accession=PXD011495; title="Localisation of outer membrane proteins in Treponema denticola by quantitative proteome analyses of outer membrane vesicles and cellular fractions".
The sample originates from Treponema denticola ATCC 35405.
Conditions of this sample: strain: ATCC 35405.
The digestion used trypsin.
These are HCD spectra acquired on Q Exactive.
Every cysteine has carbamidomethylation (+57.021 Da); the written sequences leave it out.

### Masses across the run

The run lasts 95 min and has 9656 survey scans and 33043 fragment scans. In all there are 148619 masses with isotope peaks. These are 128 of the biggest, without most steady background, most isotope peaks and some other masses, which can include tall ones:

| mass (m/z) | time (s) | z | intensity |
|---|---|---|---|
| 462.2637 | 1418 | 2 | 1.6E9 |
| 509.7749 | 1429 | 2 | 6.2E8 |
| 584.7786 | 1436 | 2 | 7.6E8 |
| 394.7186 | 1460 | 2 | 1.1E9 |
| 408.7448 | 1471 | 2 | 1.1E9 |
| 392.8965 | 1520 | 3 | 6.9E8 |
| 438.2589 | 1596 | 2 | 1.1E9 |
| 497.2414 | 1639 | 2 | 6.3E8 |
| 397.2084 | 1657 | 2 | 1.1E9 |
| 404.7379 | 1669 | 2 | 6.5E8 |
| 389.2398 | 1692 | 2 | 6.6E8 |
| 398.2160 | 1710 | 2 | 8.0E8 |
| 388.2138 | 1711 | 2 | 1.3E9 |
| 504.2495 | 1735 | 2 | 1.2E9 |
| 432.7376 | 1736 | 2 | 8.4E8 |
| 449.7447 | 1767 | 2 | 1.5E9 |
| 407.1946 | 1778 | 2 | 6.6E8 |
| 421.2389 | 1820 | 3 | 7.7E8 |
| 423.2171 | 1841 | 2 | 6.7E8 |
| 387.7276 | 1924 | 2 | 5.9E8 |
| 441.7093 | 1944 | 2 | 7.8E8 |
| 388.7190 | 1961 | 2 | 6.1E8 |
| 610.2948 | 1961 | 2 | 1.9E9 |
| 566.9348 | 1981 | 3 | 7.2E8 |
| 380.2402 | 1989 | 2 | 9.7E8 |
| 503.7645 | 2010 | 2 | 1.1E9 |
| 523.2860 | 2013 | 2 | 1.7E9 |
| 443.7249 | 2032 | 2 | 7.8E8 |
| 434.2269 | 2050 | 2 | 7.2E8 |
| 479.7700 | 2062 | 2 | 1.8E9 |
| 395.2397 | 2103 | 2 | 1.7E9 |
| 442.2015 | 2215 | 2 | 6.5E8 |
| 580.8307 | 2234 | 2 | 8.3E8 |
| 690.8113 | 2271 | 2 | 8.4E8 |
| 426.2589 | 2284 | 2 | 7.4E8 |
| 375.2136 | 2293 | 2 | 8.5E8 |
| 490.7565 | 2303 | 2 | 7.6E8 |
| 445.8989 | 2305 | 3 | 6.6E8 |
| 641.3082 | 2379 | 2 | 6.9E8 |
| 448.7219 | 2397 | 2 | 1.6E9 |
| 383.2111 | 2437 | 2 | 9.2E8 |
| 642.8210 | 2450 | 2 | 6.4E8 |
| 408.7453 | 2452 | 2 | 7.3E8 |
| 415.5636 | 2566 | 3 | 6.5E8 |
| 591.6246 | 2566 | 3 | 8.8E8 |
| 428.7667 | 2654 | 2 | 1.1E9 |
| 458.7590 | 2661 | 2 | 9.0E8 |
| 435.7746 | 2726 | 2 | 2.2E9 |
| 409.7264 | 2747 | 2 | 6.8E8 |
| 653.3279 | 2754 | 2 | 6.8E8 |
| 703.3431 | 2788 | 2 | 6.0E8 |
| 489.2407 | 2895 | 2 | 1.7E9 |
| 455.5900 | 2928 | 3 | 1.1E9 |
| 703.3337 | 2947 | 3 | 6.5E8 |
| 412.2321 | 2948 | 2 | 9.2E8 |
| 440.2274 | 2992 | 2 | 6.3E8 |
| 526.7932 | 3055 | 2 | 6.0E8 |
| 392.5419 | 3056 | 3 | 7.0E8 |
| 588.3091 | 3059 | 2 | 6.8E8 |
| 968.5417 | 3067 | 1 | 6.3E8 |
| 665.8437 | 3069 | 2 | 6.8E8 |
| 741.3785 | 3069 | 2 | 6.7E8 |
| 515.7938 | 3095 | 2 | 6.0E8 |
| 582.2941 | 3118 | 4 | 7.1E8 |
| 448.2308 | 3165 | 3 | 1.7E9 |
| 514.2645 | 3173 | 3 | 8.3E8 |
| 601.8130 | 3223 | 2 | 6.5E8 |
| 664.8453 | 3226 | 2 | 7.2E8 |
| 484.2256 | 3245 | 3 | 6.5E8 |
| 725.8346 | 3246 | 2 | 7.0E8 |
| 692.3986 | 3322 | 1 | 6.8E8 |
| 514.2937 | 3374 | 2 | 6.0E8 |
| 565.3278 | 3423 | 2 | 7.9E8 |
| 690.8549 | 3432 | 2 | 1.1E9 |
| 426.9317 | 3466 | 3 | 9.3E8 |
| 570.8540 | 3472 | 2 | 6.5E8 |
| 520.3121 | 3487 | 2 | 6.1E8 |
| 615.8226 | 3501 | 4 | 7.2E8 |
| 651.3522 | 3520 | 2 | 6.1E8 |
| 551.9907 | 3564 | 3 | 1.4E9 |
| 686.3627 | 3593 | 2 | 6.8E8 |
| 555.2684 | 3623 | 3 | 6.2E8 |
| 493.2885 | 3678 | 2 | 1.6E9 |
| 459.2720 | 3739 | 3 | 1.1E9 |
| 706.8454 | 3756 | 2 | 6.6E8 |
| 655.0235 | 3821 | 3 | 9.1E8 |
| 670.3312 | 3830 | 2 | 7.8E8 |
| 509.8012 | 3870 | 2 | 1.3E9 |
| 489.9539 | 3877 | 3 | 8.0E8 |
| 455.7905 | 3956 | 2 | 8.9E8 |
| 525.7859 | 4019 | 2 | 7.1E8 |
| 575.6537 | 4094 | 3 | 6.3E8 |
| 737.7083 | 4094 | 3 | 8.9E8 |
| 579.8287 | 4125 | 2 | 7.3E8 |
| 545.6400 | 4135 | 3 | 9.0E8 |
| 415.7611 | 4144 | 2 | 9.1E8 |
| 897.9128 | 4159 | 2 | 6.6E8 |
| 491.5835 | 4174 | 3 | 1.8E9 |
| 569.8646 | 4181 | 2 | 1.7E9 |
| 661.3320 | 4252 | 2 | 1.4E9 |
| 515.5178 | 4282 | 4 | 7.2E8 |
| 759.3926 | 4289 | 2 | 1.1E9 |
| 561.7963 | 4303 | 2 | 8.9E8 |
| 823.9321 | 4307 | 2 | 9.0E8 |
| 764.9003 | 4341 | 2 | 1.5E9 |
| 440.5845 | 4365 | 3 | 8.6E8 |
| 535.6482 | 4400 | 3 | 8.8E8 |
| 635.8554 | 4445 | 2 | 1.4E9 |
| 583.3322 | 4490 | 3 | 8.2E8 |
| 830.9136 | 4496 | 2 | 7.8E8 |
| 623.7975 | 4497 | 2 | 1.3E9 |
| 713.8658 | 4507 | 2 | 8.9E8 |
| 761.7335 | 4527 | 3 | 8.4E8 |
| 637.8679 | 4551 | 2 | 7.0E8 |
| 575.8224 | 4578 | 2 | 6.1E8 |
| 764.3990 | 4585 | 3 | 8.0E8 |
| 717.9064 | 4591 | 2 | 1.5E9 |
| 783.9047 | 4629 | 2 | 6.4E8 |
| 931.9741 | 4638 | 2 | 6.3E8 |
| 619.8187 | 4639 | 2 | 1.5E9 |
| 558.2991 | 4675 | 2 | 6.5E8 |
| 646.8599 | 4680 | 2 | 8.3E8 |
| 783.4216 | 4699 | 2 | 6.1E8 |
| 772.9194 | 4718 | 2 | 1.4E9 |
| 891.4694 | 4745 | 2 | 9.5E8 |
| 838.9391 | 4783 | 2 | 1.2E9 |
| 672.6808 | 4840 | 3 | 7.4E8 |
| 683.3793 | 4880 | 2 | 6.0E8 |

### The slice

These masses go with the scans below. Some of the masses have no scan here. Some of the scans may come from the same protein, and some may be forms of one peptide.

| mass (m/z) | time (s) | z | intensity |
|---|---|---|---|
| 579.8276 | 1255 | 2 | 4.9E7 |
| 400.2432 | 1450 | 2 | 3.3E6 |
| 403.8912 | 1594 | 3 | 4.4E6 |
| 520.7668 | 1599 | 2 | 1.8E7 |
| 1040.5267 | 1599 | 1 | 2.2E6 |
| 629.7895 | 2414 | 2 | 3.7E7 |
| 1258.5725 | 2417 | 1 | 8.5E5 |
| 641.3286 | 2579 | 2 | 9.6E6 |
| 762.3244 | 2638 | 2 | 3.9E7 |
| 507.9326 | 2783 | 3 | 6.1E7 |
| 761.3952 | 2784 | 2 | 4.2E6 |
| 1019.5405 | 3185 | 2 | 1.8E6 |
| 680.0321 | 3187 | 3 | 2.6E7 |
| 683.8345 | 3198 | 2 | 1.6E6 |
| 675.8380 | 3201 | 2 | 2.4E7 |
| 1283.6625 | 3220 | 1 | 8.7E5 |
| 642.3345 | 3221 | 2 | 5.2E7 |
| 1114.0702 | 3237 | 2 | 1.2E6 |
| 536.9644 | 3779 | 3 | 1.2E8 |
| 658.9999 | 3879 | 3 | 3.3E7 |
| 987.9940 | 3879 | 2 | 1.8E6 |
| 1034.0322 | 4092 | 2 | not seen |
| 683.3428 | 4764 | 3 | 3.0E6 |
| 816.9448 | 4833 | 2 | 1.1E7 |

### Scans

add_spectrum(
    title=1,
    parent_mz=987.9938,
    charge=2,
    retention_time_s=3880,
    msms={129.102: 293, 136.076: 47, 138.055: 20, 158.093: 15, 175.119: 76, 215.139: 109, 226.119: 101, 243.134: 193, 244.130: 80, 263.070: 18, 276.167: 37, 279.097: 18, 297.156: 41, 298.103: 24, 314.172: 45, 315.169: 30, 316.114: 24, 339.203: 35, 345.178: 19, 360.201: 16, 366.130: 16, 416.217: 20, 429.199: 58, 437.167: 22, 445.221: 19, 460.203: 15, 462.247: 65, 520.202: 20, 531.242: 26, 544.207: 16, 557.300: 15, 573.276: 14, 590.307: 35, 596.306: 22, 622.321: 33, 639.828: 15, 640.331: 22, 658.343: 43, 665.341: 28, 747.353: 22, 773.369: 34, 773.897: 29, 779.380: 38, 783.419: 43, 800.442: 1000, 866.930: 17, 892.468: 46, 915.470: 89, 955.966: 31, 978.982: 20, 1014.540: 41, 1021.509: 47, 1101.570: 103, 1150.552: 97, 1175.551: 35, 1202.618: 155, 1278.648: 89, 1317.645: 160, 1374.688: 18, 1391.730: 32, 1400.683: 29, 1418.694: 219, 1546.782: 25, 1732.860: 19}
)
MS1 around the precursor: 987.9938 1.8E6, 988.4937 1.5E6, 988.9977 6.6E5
Possible identities:
1) IEADKTDTSVDPLQWTR - secure, 99%
From: Sporulation related repeat protein (TDE_1639, Q73M70)
Peak identities: 175.119: y1 | 276.167: y2 | 462.247: y3 | 590.307: y4 | 800.442: y6 | 915.470: y7 | 1014.540: y8 | 1101.570: y9 | 1202.618: y10 | 1317.645: y11 | 1418.694: y12 | 1546.782: y13 | 773.897: y13^2 | 1732.860: y15 | 866.930: y15^2 | 243.134: b2 | 314.172: b3 | 429.199: b4 | 658.343: b6 | 773.369: b7 | 1175.551: b11 | 158.093: y1-NH3 | 445.221: y3-NH3 | 573.276: y4-NH3 | 783.419: y6-NH3 | 1400.683: y12-H2O | 640.331: b6-H2O | 215.139: a2 | 978.982: p-H2O^2 | 244.130: internal-DK | 298.103: internal-EAD-H2O | 315.169: internal-ADK | 316.114: internal-EAD | 339.203: internal-PLQ | 345.178: internal-DKT | 416.217: internal-ADKT | 460.203: internal-DKTD

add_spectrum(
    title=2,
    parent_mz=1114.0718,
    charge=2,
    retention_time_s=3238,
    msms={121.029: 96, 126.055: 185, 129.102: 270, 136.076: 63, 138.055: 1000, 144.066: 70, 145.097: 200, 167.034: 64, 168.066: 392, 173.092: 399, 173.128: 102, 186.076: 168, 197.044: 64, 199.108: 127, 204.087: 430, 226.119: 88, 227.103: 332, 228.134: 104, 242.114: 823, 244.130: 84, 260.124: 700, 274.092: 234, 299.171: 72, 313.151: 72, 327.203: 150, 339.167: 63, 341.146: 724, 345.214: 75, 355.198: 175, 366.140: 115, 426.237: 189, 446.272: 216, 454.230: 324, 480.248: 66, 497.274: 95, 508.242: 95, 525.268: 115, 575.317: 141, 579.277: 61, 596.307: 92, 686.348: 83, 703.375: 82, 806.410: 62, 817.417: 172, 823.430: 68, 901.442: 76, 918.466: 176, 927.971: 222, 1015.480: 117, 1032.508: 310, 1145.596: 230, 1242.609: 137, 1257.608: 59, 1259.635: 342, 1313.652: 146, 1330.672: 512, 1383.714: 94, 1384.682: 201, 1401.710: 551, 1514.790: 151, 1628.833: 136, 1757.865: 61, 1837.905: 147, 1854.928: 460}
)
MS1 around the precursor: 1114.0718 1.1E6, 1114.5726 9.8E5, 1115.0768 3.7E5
Possible identities:
1) TASLPENLAANLNTNQEGNKK - secure, 99%
From: Sporulation related repeat protein (TDE_1639, Q73M70)
Peak identities: 446.272: y4 | 575.317: y5 | 703.375: y6 | 817.417: y7 | 918.466: y8 | 1032.508: y9 | 1145.596: y10 | 1259.635: y11 | 1330.672: y12 | 1401.710: y13 | 1514.790: y14 | 1628.833: y15 | 1757.865: y16 | 1854.928: y17 | 927.971: y17^2 | 173.092: b2 | 260.124: b3 | 129.102: y1-H2O | 686.348: y6-NH3 | 901.442: y8-NH3 | 1015.480: y9-NH3 | 1242.609: y11-NH3 | 1313.652: y12-NH3 | 1384.682: y13-NH3 | 806.410: y15-NH3^2 | 1837.905: y17-NH3 | 242.114: b3-H2O | 355.198: b4-H2O | 145.097: a2 | 199.108: internal-PE-CO | 227.103: internal-PE | 228.134: internal-NL | 299.171: internal-NLA | 341.146: internal-PEN | 454.230: internal-LPEN | 525.268: internal-PENLA | 596.307: internal-PENLAA

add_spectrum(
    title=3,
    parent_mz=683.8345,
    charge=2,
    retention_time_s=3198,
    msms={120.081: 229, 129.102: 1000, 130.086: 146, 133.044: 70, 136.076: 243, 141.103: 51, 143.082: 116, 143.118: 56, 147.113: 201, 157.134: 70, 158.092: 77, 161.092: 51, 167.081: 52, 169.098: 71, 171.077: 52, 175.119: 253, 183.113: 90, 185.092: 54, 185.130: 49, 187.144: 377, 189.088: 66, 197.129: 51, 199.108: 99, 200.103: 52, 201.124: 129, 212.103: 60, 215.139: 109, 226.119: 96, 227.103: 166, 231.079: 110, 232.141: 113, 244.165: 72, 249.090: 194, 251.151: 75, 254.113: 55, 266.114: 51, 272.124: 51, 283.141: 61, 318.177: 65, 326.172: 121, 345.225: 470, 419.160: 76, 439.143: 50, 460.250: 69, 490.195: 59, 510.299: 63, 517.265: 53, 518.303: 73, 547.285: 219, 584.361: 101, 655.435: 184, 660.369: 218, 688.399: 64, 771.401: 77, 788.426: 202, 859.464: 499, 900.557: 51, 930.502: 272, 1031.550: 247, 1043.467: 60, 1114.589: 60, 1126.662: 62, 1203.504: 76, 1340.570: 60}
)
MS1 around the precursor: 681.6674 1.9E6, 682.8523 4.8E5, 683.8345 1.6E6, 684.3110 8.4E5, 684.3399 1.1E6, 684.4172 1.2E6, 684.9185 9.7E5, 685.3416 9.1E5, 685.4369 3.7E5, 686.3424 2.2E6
Possible identities:
1) STM(+15.99)TAAQISDLGR - secure, 99%
From: Sporulation related repeat protein (TDE_1639, Q73M70)
Peak identities: 175.119: y1 | 232.141: y2 | 345.225: y3 | 460.250: y4 | 547.285: y5 | 660.369: y6 | 788.426: y7 | 859.464: y8 | 930.502: y9 | 1031.550: y10 | 189.088: b2 | 158.092: y1-NH3 | 771.401: y7-NH3 | 1114.589: y11-CH4SO | 171.077: b2-H2O | 272.124: b3-CH4SO | 419.160: b4-H2O | 490.195: b5-H2O | 161.092: a2

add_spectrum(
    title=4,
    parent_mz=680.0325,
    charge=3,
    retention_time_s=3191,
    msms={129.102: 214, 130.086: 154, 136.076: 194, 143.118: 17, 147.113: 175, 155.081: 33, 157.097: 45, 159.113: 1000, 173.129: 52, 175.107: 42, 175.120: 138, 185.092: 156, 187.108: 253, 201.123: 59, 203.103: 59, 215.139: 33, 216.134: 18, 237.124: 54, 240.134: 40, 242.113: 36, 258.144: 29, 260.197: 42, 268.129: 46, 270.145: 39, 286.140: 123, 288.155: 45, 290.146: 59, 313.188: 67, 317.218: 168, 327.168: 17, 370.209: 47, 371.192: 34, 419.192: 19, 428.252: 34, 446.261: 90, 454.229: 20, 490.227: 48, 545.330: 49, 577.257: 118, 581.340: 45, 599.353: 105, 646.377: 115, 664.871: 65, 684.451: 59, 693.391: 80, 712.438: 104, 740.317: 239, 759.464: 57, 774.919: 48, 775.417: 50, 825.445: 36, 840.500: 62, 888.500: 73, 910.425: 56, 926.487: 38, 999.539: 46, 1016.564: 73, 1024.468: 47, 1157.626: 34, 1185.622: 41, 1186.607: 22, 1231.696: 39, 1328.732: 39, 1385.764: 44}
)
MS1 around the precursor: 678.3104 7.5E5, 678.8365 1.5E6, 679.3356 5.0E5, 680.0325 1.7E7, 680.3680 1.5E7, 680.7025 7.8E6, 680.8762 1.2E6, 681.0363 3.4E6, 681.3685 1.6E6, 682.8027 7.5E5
Possible identities:
1) SVTTTYGPSKQEITVEGLK - secure, 99%
From: Uncharacterized protein (TDE_1585, Q73MC4)
Peak identities: 147.113: y1 | 260.197: y2 | 317.218: y3 | 159.113: y3^2 | 446.261: y4 | 545.330: y5 | 646.377: y6 | 759.464: y7 | 888.500: y8 | 1016.564: y9 | 1231.696: y11 | 1328.732: y12 | 664.871: y12^2 | 1385.764: y13 | 693.391: y13^2 | 774.919: y14^2 | 825.445: y15^2 | 926.487: y17^2 | 187.108: b2 | 288.155: b3 | 129.102: y1-H2O | 130.086: y1-NH3 | 428.252: y4-H2O | 999.539: y9-NH3 | 270.145: b3-H2O | 371.192: b4-H2O | 155.081: internal-GP | 157.097: internal-PS-CO | 173.129: internal-VT-CO | 175.107: internal-TT-CO | 185.092: internal-PS | 201.123: internal-VT | 203.103: internal-TT | 215.139: internal-IT | 216.134: internal-SK | 242.113: internal-GPS | 268.129: internal-VEG-H2O | 286.140: internal-VEG | 313.188: internal-PSK | 370.209: internal-GPSK | 136.076: immonium Y | 775.417: y14^2 iso1
Looks chimeric with: IRELSIQSSNGIYSAEDR (3+, m/z 680.01): 175.120: y1 | 290.146: y2 | 419.192: y3 | 490.227: y4 | 577.257: y5 | 599.353: b5 | 712.438: b6 | 740.317: y6 | 840.500: b7 | 910.425: y8 | 1024.468: y9 | 1185.622: b11

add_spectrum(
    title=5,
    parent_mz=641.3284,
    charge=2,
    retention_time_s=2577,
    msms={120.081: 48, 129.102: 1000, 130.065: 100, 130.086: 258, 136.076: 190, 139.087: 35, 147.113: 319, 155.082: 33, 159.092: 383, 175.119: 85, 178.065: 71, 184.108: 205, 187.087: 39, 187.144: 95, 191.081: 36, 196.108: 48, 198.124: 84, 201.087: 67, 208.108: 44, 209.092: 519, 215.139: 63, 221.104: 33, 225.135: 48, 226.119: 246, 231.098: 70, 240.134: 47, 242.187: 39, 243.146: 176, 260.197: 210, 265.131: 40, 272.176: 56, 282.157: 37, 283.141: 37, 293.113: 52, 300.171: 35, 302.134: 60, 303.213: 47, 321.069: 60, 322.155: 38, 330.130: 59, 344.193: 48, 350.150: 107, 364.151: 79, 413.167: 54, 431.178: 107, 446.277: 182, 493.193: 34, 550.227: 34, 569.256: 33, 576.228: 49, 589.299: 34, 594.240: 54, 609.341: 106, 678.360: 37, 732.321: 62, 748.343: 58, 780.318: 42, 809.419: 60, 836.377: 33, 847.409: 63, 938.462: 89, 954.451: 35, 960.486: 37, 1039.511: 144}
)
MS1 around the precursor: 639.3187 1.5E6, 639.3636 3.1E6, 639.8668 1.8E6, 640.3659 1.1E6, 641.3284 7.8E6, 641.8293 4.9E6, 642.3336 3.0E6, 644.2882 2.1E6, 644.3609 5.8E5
Possible identities:
1) NKTEAEYWLK - secure, 99%
From: Sporulation related repeat protein (TDE_1639, Q73M70)
Peak identities: 147.113: y1 | 260.197: y2 | 446.277: y3 | 609.341: y4 | 809.419: y6 | 938.462: y7 | 1039.511: y8 | 243.146: b2 | 344.193: b3 | 836.377: b7 | 129.102: y1-H2O | 130.086: y1-NH3 | 242.187: y2-H2O | 225.135: b2-H2O | 226.119: b2-NH3 | 302.134: internal-TEA | 330.130: internal-EAE | 364.151: internal-AEY | 431.178: internal-TEAE | 493.193: internal-EAEY | 550.227: internal-AEYW | 136.076: immonium Y | 159.092: immonium W

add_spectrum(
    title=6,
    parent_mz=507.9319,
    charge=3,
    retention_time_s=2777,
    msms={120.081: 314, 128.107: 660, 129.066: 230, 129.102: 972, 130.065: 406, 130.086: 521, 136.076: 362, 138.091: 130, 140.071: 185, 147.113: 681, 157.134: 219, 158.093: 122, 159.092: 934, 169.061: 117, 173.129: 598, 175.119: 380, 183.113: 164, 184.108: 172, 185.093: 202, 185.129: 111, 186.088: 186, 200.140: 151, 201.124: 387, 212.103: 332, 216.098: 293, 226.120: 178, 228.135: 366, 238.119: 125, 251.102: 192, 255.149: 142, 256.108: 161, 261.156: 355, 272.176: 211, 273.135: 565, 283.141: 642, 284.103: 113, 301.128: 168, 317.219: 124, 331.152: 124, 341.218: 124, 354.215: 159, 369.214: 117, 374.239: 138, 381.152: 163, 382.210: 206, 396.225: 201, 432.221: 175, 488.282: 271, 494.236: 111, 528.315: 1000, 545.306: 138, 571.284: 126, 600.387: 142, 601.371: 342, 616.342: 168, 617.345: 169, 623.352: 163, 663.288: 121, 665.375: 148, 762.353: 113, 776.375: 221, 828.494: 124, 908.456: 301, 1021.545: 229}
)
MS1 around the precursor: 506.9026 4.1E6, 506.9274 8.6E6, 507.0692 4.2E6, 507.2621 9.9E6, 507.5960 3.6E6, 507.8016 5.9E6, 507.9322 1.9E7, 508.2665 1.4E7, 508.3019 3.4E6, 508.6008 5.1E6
Possible identities:
1) VTNWLNEHPNAVK - secure, 99%
From: Uncharacterized protein (TDE_1585, Q73MC4)
Peak identities: 147.113: y1 | 317.219: y3 | 528.315: y5 | 665.375: y6 | 908.456: y8 | 1021.545: y9 | 201.124: b2 | 129.102: y1-H2O | 130.086: y1-NH3 | 183.113: b2-H2O | 173.129: a2 | 283.141: internal-PNA | 381.152: internal-NEH | 382.210: internal-PNAV | 494.236: internal-LNEH | 159.092: immonium W

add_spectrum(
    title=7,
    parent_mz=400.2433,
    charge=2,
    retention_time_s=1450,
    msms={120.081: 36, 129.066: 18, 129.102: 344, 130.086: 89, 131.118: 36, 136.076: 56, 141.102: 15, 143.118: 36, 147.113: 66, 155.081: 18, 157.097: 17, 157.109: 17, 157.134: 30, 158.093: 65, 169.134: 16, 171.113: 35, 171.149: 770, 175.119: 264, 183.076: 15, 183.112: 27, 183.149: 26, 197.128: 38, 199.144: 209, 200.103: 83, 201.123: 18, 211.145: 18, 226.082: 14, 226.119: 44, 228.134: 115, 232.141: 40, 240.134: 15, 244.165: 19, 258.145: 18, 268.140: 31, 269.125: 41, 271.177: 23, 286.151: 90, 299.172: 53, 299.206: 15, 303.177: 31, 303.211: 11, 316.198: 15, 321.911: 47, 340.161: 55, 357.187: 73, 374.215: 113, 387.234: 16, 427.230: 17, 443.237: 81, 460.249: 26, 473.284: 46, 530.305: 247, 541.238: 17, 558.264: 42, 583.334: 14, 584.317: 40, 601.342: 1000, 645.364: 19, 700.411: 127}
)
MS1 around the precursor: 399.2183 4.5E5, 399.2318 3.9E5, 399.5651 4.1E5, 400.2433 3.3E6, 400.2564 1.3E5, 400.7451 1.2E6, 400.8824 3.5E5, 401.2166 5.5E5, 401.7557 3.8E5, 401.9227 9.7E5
Possible identities:
1) VVAGVAQR - secure, 99%
From: Glycerate kinase (glxK, Q73R83)
Peak identities: 175.119: y1 | 303.177: y2 | 374.215: y3 | 473.284: y4 | 530.305: y5 | 601.342: y6 | 700.411: y7 | 199.144: b2 | 157.109: y1-H2O | 158.093: y1-NH3 | 286.151: y2-NH3 | 357.187: y3-NH3 | 584.317: y6-NH3 | 171.149: a2 | 129.066: internal-AG | 129.102: internal-GV-CO | 143.118: internal-VA-CO | 157.097: internal-GV | 171.113: internal-VA | 200.103: internal-AQ | 228.134: internal-VAG | 299.172: internal-VAQ

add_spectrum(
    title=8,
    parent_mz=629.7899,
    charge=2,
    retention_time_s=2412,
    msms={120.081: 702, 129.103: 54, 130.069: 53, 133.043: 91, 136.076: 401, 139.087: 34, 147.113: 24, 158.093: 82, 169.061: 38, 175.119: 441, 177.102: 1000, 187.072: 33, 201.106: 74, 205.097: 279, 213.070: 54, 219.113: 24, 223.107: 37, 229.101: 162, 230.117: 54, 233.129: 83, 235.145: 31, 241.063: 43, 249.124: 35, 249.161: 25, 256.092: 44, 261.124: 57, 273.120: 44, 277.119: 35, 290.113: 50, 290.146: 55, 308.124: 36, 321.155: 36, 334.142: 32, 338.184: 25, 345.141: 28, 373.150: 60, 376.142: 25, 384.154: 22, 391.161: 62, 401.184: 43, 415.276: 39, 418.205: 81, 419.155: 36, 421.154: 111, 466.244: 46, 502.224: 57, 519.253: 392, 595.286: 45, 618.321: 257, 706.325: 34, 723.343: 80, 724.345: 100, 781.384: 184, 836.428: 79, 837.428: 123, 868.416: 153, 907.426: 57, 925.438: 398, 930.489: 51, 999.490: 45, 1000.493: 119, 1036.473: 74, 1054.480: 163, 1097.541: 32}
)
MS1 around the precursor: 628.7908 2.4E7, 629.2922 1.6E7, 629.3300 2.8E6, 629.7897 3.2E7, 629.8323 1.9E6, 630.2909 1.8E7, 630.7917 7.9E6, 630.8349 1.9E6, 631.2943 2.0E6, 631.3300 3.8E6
Possible identities:
1) GFEGSYVTQDR - secure, 99%
From: Sporulation related repeat protein (TDE_1639, Q73M70)
Peak identities: 175.119: y1 | 290.146: y2 | 418.205: y3 | 519.253: y4 | 618.321: y5 | 781.384: y6 | 868.416: y7 | 925.438: y8 | 1054.480: y9 | 205.097: b2 | 334.142: b3 | 391.161: b4 | 158.093: y1-NH3 | 273.120: y2-NH3 | 502.224: y4-NH3 | 907.426: y8-H2O | 1036.473: y9-H2O | 373.150: b4-H2O | 177.102: a2 | 169.061: internal-EG-H2O | 187.072: internal-EG | 249.124: internal-FE-CO | 277.119: internal-FE | 290.113: internal-GSY-H2O | 308.124: internal-GSY | 345.141: internal-TQD | 120.081: immonium F | 136.076: immonium Y

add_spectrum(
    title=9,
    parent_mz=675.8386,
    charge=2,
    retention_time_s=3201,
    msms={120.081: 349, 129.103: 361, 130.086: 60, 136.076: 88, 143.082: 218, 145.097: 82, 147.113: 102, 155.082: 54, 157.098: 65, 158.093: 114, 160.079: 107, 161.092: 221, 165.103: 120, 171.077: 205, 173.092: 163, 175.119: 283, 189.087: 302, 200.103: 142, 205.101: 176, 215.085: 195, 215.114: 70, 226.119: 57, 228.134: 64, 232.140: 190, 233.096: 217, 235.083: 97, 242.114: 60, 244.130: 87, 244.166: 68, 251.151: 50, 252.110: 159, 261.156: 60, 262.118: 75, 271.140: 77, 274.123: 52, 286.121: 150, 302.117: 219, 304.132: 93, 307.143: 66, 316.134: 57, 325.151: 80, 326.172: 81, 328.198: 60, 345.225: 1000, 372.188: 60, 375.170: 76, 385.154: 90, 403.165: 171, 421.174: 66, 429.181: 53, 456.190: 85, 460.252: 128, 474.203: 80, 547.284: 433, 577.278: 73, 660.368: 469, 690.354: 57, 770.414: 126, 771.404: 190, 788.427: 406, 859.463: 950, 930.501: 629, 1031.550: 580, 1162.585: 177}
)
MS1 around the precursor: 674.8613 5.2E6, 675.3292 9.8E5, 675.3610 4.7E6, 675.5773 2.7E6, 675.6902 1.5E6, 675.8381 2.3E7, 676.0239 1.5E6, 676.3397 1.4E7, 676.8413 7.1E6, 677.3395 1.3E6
Compared with scan 3, this peptide measures about 15.99 Da lighter. Shared peaks include that scan's y3, y4, y5, y6, y7, y8, y9 and y10.
Possible identities:
1) STMTAAQISDLGR - secure, 99%
From: Sporulation related repeat protein (TDE_1639, Q73M70)
Peak identities: 175.119: y1 | 232.140: y2 | 345.225: y3 | 460.252: y4 | 547.284: y5 | 660.368: y6 | 788.427: y7 | 859.463: y8 | 930.501: y9 | 1031.550: y10 | 1162.585: y11 | 189.087: b2 | 421.174: b4 | 158.093: y1-NH3 | 215.114: y2-NH3 | 328.198: y3-NH3 | 770.414: y7-H2O | 771.404: y7-NH3 | 171.077: b2-H2O | 302.117: b3-H2O | 403.165: b4-H2O | 474.203: b5-H2O | 161.092: a2 | 143.082: internal-AA | 145.097: internal-TA-CO | 155.082: internal-TA-H2O | 173.092: internal-TA | 200.103: internal-AQ | 205.101: internal-TM-CO | 215.085: internal-TM-H2O | 226.119: internal-TAA-H2O | 233.096: internal-TM | 244.130: internal-TAA | 271.140: internal-AAQ | 286.121: internal-MTA-H2O | 304.132: internal-MTA | 372.188: internal-TAAQ | 375.170: internal-MTAA

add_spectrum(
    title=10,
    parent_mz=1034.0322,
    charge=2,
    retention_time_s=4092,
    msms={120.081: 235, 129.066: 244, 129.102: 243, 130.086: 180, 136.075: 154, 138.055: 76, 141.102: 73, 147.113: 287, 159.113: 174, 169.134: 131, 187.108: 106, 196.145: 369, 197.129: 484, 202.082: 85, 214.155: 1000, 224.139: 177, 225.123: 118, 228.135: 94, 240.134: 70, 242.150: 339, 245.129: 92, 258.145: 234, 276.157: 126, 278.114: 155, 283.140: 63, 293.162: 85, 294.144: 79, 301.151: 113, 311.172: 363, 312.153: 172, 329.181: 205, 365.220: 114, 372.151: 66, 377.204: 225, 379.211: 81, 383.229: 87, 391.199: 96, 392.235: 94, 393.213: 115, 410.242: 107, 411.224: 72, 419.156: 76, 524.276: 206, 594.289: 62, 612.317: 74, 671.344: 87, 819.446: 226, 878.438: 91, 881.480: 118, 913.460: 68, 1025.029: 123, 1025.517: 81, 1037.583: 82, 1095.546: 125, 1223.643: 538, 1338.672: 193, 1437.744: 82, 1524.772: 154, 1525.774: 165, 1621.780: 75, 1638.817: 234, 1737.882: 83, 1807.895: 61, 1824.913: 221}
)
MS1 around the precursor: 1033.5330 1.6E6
Possible identities:
1) QISVNSVDGERPLFFTEK isolated at M+1 - secure, 99%
From: Uncharacterized protein (TDE_1585, Q73MC4)
Peak identities: 147.113: y1 | 276.157: y2 | 377.204: y3 | 524.276: y4 | 671.344: y5 | 881.480: y7 | 1037.583: y8 | 1223.643: y10 | 1338.672: y11 | 1437.744: y12 | 1524.772: y13 | 1638.817: y14 | 1737.882: y15 | 1824.913: y16 | 242.150: b2 | 329.181: b3 | 129.102: y1-H2O | 130.086: y1-NH3 | 258.145: y2-H2O | 1621.780: y14-NH3 | 1807.895: y16-NH3 | 224.139: b2-H2O | 225.123: b2-NH3 | 311.172: b3-H2O | 312.153: b3-NH3 | 410.242: b4-H2O | 411.224: b4-NH3 | 1525.774: b14-NH3 | 214.155: a2 | 1025.029: p-NH3^2 | 159.113: internal-SV-CO | 187.108: internal-SV | 202.082: internal-NS | 283.140: internal-SVN-H2O | 301.151: internal-SVN | 120.081: immonium F

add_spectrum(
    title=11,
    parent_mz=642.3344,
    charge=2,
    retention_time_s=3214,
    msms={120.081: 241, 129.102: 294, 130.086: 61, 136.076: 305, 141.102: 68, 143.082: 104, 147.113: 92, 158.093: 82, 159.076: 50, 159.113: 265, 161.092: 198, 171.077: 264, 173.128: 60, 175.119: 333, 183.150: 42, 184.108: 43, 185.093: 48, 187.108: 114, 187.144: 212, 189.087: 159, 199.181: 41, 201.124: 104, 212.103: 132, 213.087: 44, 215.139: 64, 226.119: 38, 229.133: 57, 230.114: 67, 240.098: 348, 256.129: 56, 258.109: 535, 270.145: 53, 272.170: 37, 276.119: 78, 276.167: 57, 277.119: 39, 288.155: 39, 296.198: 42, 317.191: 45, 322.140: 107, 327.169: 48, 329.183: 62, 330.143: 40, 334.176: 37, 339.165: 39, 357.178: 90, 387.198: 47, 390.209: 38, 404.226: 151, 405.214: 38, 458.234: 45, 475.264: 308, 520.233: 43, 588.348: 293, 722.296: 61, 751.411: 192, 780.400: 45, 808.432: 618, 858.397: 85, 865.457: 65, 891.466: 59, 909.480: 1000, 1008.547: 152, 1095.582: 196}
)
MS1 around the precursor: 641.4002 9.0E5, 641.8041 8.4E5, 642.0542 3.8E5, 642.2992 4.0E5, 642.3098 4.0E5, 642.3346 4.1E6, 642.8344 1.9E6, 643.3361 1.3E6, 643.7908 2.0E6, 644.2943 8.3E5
Possible identities:
1) TSSVTGYLASAAR - secure, 99%
From: Uncharacterized protein (TDE_1585, Q73MC4)
Peak identities: 175.119: y1 | 317.191: y3 | 404.226: y4 | 475.264: y5 | 588.348: y6 | 751.411: y7 | 808.432: y8 | 909.480: y9 | 1008.547: y10 | 1095.582: y11 | 189.087: b2 | 276.119: b3 | 158.093: y1-NH3 | 229.133: y2-NH3 | 387.198: y4-NH3 | 458.234: y5-NH3 | 891.466: y9-H2O | 171.077: b2-H2O | 258.109: b3-H2O | 357.178: b4-H2O | 161.092: a2 | 143.082: internal-AA | 159.076: internal-TG | 159.113: internal-SV-CO | 173.128: internal-VT-CO | 187.108: internal-SV | 201.124: internal-VT | 212.103: internal-ASA-H2O | 230.114: internal-ASA | 270.145: internal-SVT-H2O | 288.155: internal-SVT | 322.140: internal-TGY | 334.176: internal-GYL | 405.214: internal-GYLA | 136.076: immonium Y

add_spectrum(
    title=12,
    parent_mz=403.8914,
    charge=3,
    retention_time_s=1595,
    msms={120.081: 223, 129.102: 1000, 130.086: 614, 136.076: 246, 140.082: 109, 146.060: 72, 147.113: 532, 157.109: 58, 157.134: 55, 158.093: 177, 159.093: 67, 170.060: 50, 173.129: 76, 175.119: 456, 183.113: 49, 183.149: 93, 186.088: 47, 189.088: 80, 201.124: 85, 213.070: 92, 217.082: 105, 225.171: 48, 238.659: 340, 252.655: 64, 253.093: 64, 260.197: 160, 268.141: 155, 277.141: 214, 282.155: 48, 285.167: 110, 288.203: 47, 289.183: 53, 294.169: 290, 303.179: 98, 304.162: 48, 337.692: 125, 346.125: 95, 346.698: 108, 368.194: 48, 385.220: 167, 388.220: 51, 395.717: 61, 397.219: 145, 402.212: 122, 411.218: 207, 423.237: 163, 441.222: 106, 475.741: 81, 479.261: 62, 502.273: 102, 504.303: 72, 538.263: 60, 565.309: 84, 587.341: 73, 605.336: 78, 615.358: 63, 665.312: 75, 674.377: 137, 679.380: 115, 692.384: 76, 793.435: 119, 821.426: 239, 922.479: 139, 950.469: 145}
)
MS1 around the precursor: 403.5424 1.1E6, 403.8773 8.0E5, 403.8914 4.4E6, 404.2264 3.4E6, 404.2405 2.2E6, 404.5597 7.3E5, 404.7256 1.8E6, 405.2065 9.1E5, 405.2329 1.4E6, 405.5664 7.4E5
Possible identities:
1) HRPLTSEEIK - secure, 99%
From: Pseudouridine synthase (rluB, Q73PC4)
Peak identities: 147.113: y1 | 260.197: y2 | 294.169: b2 | 504.303: b4 | 252.655: b4^2 | 303.179: b5^2 | 692.384: b6 | 346.698: b6^2 | 821.426: b7 | 411.218: b7^2 | 950.469: b8 | 475.741: b8^2 | 129.102: y1-H2O | 130.086: y1-NH3 | 277.141: b2-NH3 | 587.341: b5-H2O | 674.377: b6-H2O | 337.692: b6-H2O^2 | 402.212: b7-H2O^2 | 793.435: a7 | 922.479: a8 | 605.336: p^2 | 346.125: internal-SEE

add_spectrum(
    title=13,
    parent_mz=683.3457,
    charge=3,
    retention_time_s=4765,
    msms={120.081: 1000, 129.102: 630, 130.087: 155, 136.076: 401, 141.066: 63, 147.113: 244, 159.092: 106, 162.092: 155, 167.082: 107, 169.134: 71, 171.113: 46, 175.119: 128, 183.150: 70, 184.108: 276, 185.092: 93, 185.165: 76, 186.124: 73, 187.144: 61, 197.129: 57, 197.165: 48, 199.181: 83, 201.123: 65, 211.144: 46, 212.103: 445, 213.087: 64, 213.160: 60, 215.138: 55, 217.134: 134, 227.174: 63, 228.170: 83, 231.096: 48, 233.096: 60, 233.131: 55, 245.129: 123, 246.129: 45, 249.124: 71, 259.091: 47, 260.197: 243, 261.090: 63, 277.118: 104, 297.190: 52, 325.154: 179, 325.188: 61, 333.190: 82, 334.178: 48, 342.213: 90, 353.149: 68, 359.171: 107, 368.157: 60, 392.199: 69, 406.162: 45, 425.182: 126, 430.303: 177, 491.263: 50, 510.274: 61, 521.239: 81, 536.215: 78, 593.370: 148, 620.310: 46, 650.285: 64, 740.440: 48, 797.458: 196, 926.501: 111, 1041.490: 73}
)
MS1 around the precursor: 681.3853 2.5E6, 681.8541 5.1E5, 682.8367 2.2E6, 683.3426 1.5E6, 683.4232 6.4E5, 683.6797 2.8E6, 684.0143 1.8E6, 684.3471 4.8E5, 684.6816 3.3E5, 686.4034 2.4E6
Possible identities:
1) VKNPFFEEMEGFYGILK - secure, 99%
From: Glycerate kinase (glxK, Q73R83)
Peak identities: 147.113: y1 | 260.197: y2 | 187.144: y3^2 | 430.303: y4 | 593.370: y5 | 297.190: y5^2 | 740.440: y6 | 797.458: y7 | 926.501: y8 | 228.170: b2 | 342.213: b3 | 129.102: y1-H2O | 130.087: y1-NH3 | 211.144: b2-NH3 | 325.188: b3-NH3 | 334.178: internal-YGI | 359.171: internal-NPF | 392.199: internal-PFF | 406.162: internal-FEE | 425.182: internal-GFYG | 521.239: internal-PFFE | 650.285: internal-PFFEE | 120.081: immonium F | 136.076: immonium Y

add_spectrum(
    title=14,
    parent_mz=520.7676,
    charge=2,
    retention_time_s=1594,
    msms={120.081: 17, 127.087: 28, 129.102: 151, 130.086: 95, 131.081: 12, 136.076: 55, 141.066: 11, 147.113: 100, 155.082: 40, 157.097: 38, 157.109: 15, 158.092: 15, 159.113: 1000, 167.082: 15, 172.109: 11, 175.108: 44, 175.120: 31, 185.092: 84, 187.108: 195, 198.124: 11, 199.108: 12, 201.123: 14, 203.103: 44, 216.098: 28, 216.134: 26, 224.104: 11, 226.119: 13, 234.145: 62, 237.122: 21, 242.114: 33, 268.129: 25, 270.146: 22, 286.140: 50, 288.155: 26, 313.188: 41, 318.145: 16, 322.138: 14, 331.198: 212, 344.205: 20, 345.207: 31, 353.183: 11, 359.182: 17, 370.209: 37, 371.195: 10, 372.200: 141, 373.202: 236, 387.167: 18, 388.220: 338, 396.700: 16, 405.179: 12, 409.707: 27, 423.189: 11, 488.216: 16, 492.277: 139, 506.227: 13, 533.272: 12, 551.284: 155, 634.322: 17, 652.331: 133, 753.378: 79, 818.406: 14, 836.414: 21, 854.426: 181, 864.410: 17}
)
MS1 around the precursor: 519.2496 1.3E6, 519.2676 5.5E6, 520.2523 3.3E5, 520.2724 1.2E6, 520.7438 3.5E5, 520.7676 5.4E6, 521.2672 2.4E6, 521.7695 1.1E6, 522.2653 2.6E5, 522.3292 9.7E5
Compared with scan 4, the neutral mass is about 997.56 Da lighter. Shared peaks include scan 4's b2, b3 and y1. Shifted by that mass: that scan's y11 to 234.145 (y2 here).
Possible identities:
1) SVTTTYGPSK - secure, 99%
From: Uncharacterized protein (TDE_1585, Q73MC4)
Peak identities: 147.113: y1 | 234.145: y2 | 331.198: y3 | 388.220: y4 | 551.284: y5 | 652.331: y6 | 753.378: y7 | 854.426: y8 | 187.108: b2 | 288.155: b3 | 129.102: y1-H2O | 130.086: y1-NH3 | 216.134: y2-H2O | 313.188: y3-H2O | 370.209: y4-H2O | 533.272: y5-H2O | 634.322: y6-H2O | 836.414: y8-H2O | 270.146: b3-H2O | 371.195: b4-H2O | 159.113: a2 | 127.087: internal-GP-CO | 155.082: internal-GP | 157.097: internal-PS-CO | 167.082: internal-PS-H2O | 175.108: internal-TT-CO | 185.092: internal-PS | 201.123: internal-VT | 203.103: internal-TT | 224.104: internal-GPS-H2O | 242.114: internal-GPS | 318.145: internal-YGP | 322.138: internal-TYG | 405.179: internal-YGPS | 423.189: internal-TTYG | 136.076: immonium Y

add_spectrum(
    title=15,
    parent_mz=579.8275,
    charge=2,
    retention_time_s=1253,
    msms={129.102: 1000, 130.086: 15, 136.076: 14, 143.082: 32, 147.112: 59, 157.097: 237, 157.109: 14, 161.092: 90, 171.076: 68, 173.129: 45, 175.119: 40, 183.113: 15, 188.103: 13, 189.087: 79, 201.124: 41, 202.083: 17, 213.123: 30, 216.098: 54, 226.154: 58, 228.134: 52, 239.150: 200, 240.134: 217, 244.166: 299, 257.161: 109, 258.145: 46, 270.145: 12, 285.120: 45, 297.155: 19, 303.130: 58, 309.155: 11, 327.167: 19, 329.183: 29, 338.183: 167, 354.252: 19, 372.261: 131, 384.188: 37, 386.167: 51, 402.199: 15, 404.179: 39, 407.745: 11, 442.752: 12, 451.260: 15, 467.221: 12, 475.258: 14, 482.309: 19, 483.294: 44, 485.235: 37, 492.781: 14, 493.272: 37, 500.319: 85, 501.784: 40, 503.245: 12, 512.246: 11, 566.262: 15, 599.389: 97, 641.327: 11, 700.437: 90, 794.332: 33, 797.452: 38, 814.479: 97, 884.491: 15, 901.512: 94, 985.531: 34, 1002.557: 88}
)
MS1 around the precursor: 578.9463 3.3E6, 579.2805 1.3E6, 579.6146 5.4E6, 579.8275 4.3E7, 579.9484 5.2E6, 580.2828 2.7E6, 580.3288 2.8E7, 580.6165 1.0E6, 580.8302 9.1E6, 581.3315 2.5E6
Possible identities:
1) GVTSNTVQKPK - secure, 99%
From: Sporulation related repeat protein (TDE_1639, Q73M70)
Peak identities: 147.112: y1 | 244.166: y2 | 372.261: y3 | 500.319: y4 | 599.389: y5 | 700.437: y6 | 814.479: y7 | 407.745: y7^2 | 901.512: y8 | 451.260: y8^2 | 1002.557: y9 | 501.784: y9^2 | 157.097: b2 | 258.145: b3 | 130.086: y1-NH3 | 226.154: y2-H2O | 354.252: y3-H2O | 482.309: y4-H2O | 483.294: y4-NH3 | 797.452: y7-NH3 | 884.491: y8-NH3 | 985.531: y9-NH3 | 492.781: y9-H2O^2 | 493.272: y9-NH3^2 | 240.134: b3-H2O | 327.167: b4-H2O | 641.327: b7-H2O | 129.102: a2 | 161.092: internal-TS-CO | 171.076: internal-TS-H2O | 173.129: internal-VT-CO | 183.113: internal-VT-H2O | 188.103: internal-NT-CO | 189.087: internal-TS | 201.124: internal-VT | 202.083: internal-SN | 216.098: internal-NT | 228.134: internal-VQ | 257.161: internal-QK | 285.120: internal-TSN-H2O | 303.130: internal-TSN | 329.183: internal-TVQ | 402.199: internal-VTSN | 404.179: internal-TSNT

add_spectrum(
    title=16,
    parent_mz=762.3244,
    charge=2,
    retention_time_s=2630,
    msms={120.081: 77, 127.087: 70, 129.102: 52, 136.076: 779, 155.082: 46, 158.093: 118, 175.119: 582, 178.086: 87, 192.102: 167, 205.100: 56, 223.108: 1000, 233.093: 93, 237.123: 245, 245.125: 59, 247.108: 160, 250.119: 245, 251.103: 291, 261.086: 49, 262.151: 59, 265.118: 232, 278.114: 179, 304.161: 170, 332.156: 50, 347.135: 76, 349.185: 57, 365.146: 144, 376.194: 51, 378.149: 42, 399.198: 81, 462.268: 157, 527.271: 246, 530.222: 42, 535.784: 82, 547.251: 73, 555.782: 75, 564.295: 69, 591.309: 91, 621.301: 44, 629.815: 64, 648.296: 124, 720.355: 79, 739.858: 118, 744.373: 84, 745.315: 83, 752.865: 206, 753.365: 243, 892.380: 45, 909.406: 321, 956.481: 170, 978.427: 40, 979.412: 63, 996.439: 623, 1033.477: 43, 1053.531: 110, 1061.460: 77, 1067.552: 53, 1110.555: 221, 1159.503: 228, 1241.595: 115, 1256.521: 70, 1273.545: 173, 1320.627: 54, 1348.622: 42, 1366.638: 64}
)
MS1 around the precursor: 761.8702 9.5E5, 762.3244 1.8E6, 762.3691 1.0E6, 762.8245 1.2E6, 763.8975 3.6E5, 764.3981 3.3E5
Possible identities:
1) SYNYSFNTNEER - secure, 99%
From: Uncharacterized protein (TDE_1585, Q73MC4)
Peak identities: 175.119: y1 | 304.161: y2 | 547.251: y4 | 648.296: y5 | 909.406: y7 | 996.439: y8 | 1159.503: y9 | 1273.545: y10 | 251.103: b2 | 365.146: b3 | 158.093: y1-NH3 | 530.222: y4-NH3 | 745.315: y6-NH3 | 892.380: y7-NH3 | 978.427: y8-H2O | 979.412: y8-NH3 | 1256.521: y10-NH3 | 233.093: b2-H2O | 347.135: b3-H2O | 223.108: a2 | 250.119: internal-YN-CO | 278.114: internal-YN | 120.081: immonium F | 136.076: immonium Y

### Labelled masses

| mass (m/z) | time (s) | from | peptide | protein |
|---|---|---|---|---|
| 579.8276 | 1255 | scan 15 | GVTSNTVQKPK | Sporulation related repeat protein (Q73M70) |
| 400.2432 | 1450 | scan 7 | VVAGVAQR | glxK |
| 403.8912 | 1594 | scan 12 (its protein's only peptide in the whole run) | HRPLTSEEIK | rluB (rests on one peptide) |
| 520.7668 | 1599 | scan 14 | SVTTTYGPSK | Uncharacterized protein (Q73MC4) |
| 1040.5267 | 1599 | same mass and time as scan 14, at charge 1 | SVTTTYGPSK | Uncharacterized protein (Q73MC4) |
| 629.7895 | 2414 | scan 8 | GFEGSYVTQDR | Sporulation related repeat protein (Q73M70) |
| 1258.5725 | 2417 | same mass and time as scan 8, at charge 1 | GFEGSYVTQDR | Sporulation related repeat protein (Q73M70) |
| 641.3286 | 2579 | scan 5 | NKTEAEYWLK | Sporulation related repeat protein (Q73M70) |
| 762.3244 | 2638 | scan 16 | SYNYSFNTNEER | Uncharacterized protein (Q73MC4) |
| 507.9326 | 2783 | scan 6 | VTNWLNEHPNAVK | Uncharacterized protein (Q73MC4) |
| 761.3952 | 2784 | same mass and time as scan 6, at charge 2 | VTNWLNEHPNAVK | Uncharacterized protein (Q73MC4) |
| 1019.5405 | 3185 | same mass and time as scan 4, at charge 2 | SVTTTYGPSKQEITVEGLK | Uncharacterized protein (Q73MC4) |
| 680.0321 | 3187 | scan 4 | SVTTTYGPSKQEITVEGLK | Uncharacterized protein (Q73MC4) |
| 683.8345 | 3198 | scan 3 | STM(+15.99)TAAQISDLGR | Sporulation related repeat protein (Q73M70) |
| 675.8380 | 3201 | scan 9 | STMTAAQISDLGR | Sporulation related repeat protein (Q73M70) |
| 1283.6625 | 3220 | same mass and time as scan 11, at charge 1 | TSSVTGYLASAAR | Uncharacterized protein (Q73MC4) |
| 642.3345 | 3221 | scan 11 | TSSVTGYLASAAR | Uncharacterized protein (Q73MC4) |
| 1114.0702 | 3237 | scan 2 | TASLPENLAANLNTNQEGNKK | Sporulation related repeat protein (Q73M70) |
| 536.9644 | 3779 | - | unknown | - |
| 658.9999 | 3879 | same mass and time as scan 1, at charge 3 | IEADKTDTSVDPLQWTR | Sporulation related repeat protein (Q73M70) |
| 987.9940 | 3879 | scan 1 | IEADKTDTSVDPLQWTR | Sporulation related repeat protein (Q73M70) |
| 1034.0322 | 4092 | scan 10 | QISVNSVDGERPLFFTEK isolated at M+1 | Uncharacterized protein (Q73MC4) |
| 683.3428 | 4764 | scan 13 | VKNPFFEEMEGFYGILK | glxK |
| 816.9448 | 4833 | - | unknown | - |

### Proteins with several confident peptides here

- Scans 1, 2, 3, 5, 8, 9 and 15: 6 peptides of Sporulation related repeat protein (TDE_1639, Q73M70). These scans cover residues 35-64, 116-136, 161-171, 247-256 and 263-273 of its 276 residues.
- Scans 4, 6, 10, 11, 14 and 16: 6 peptides of Uncharacterized protein (TDE_1585, Q73MC4). These scans cover residues 41-53, 59-89 and 118-148 of its 155 residues.
- Scans 7 and 13: 2 peptides of Glycerate kinase (glxK, Q73R83). These scans cover residues 66-82 and 313-320 of its 388 residues.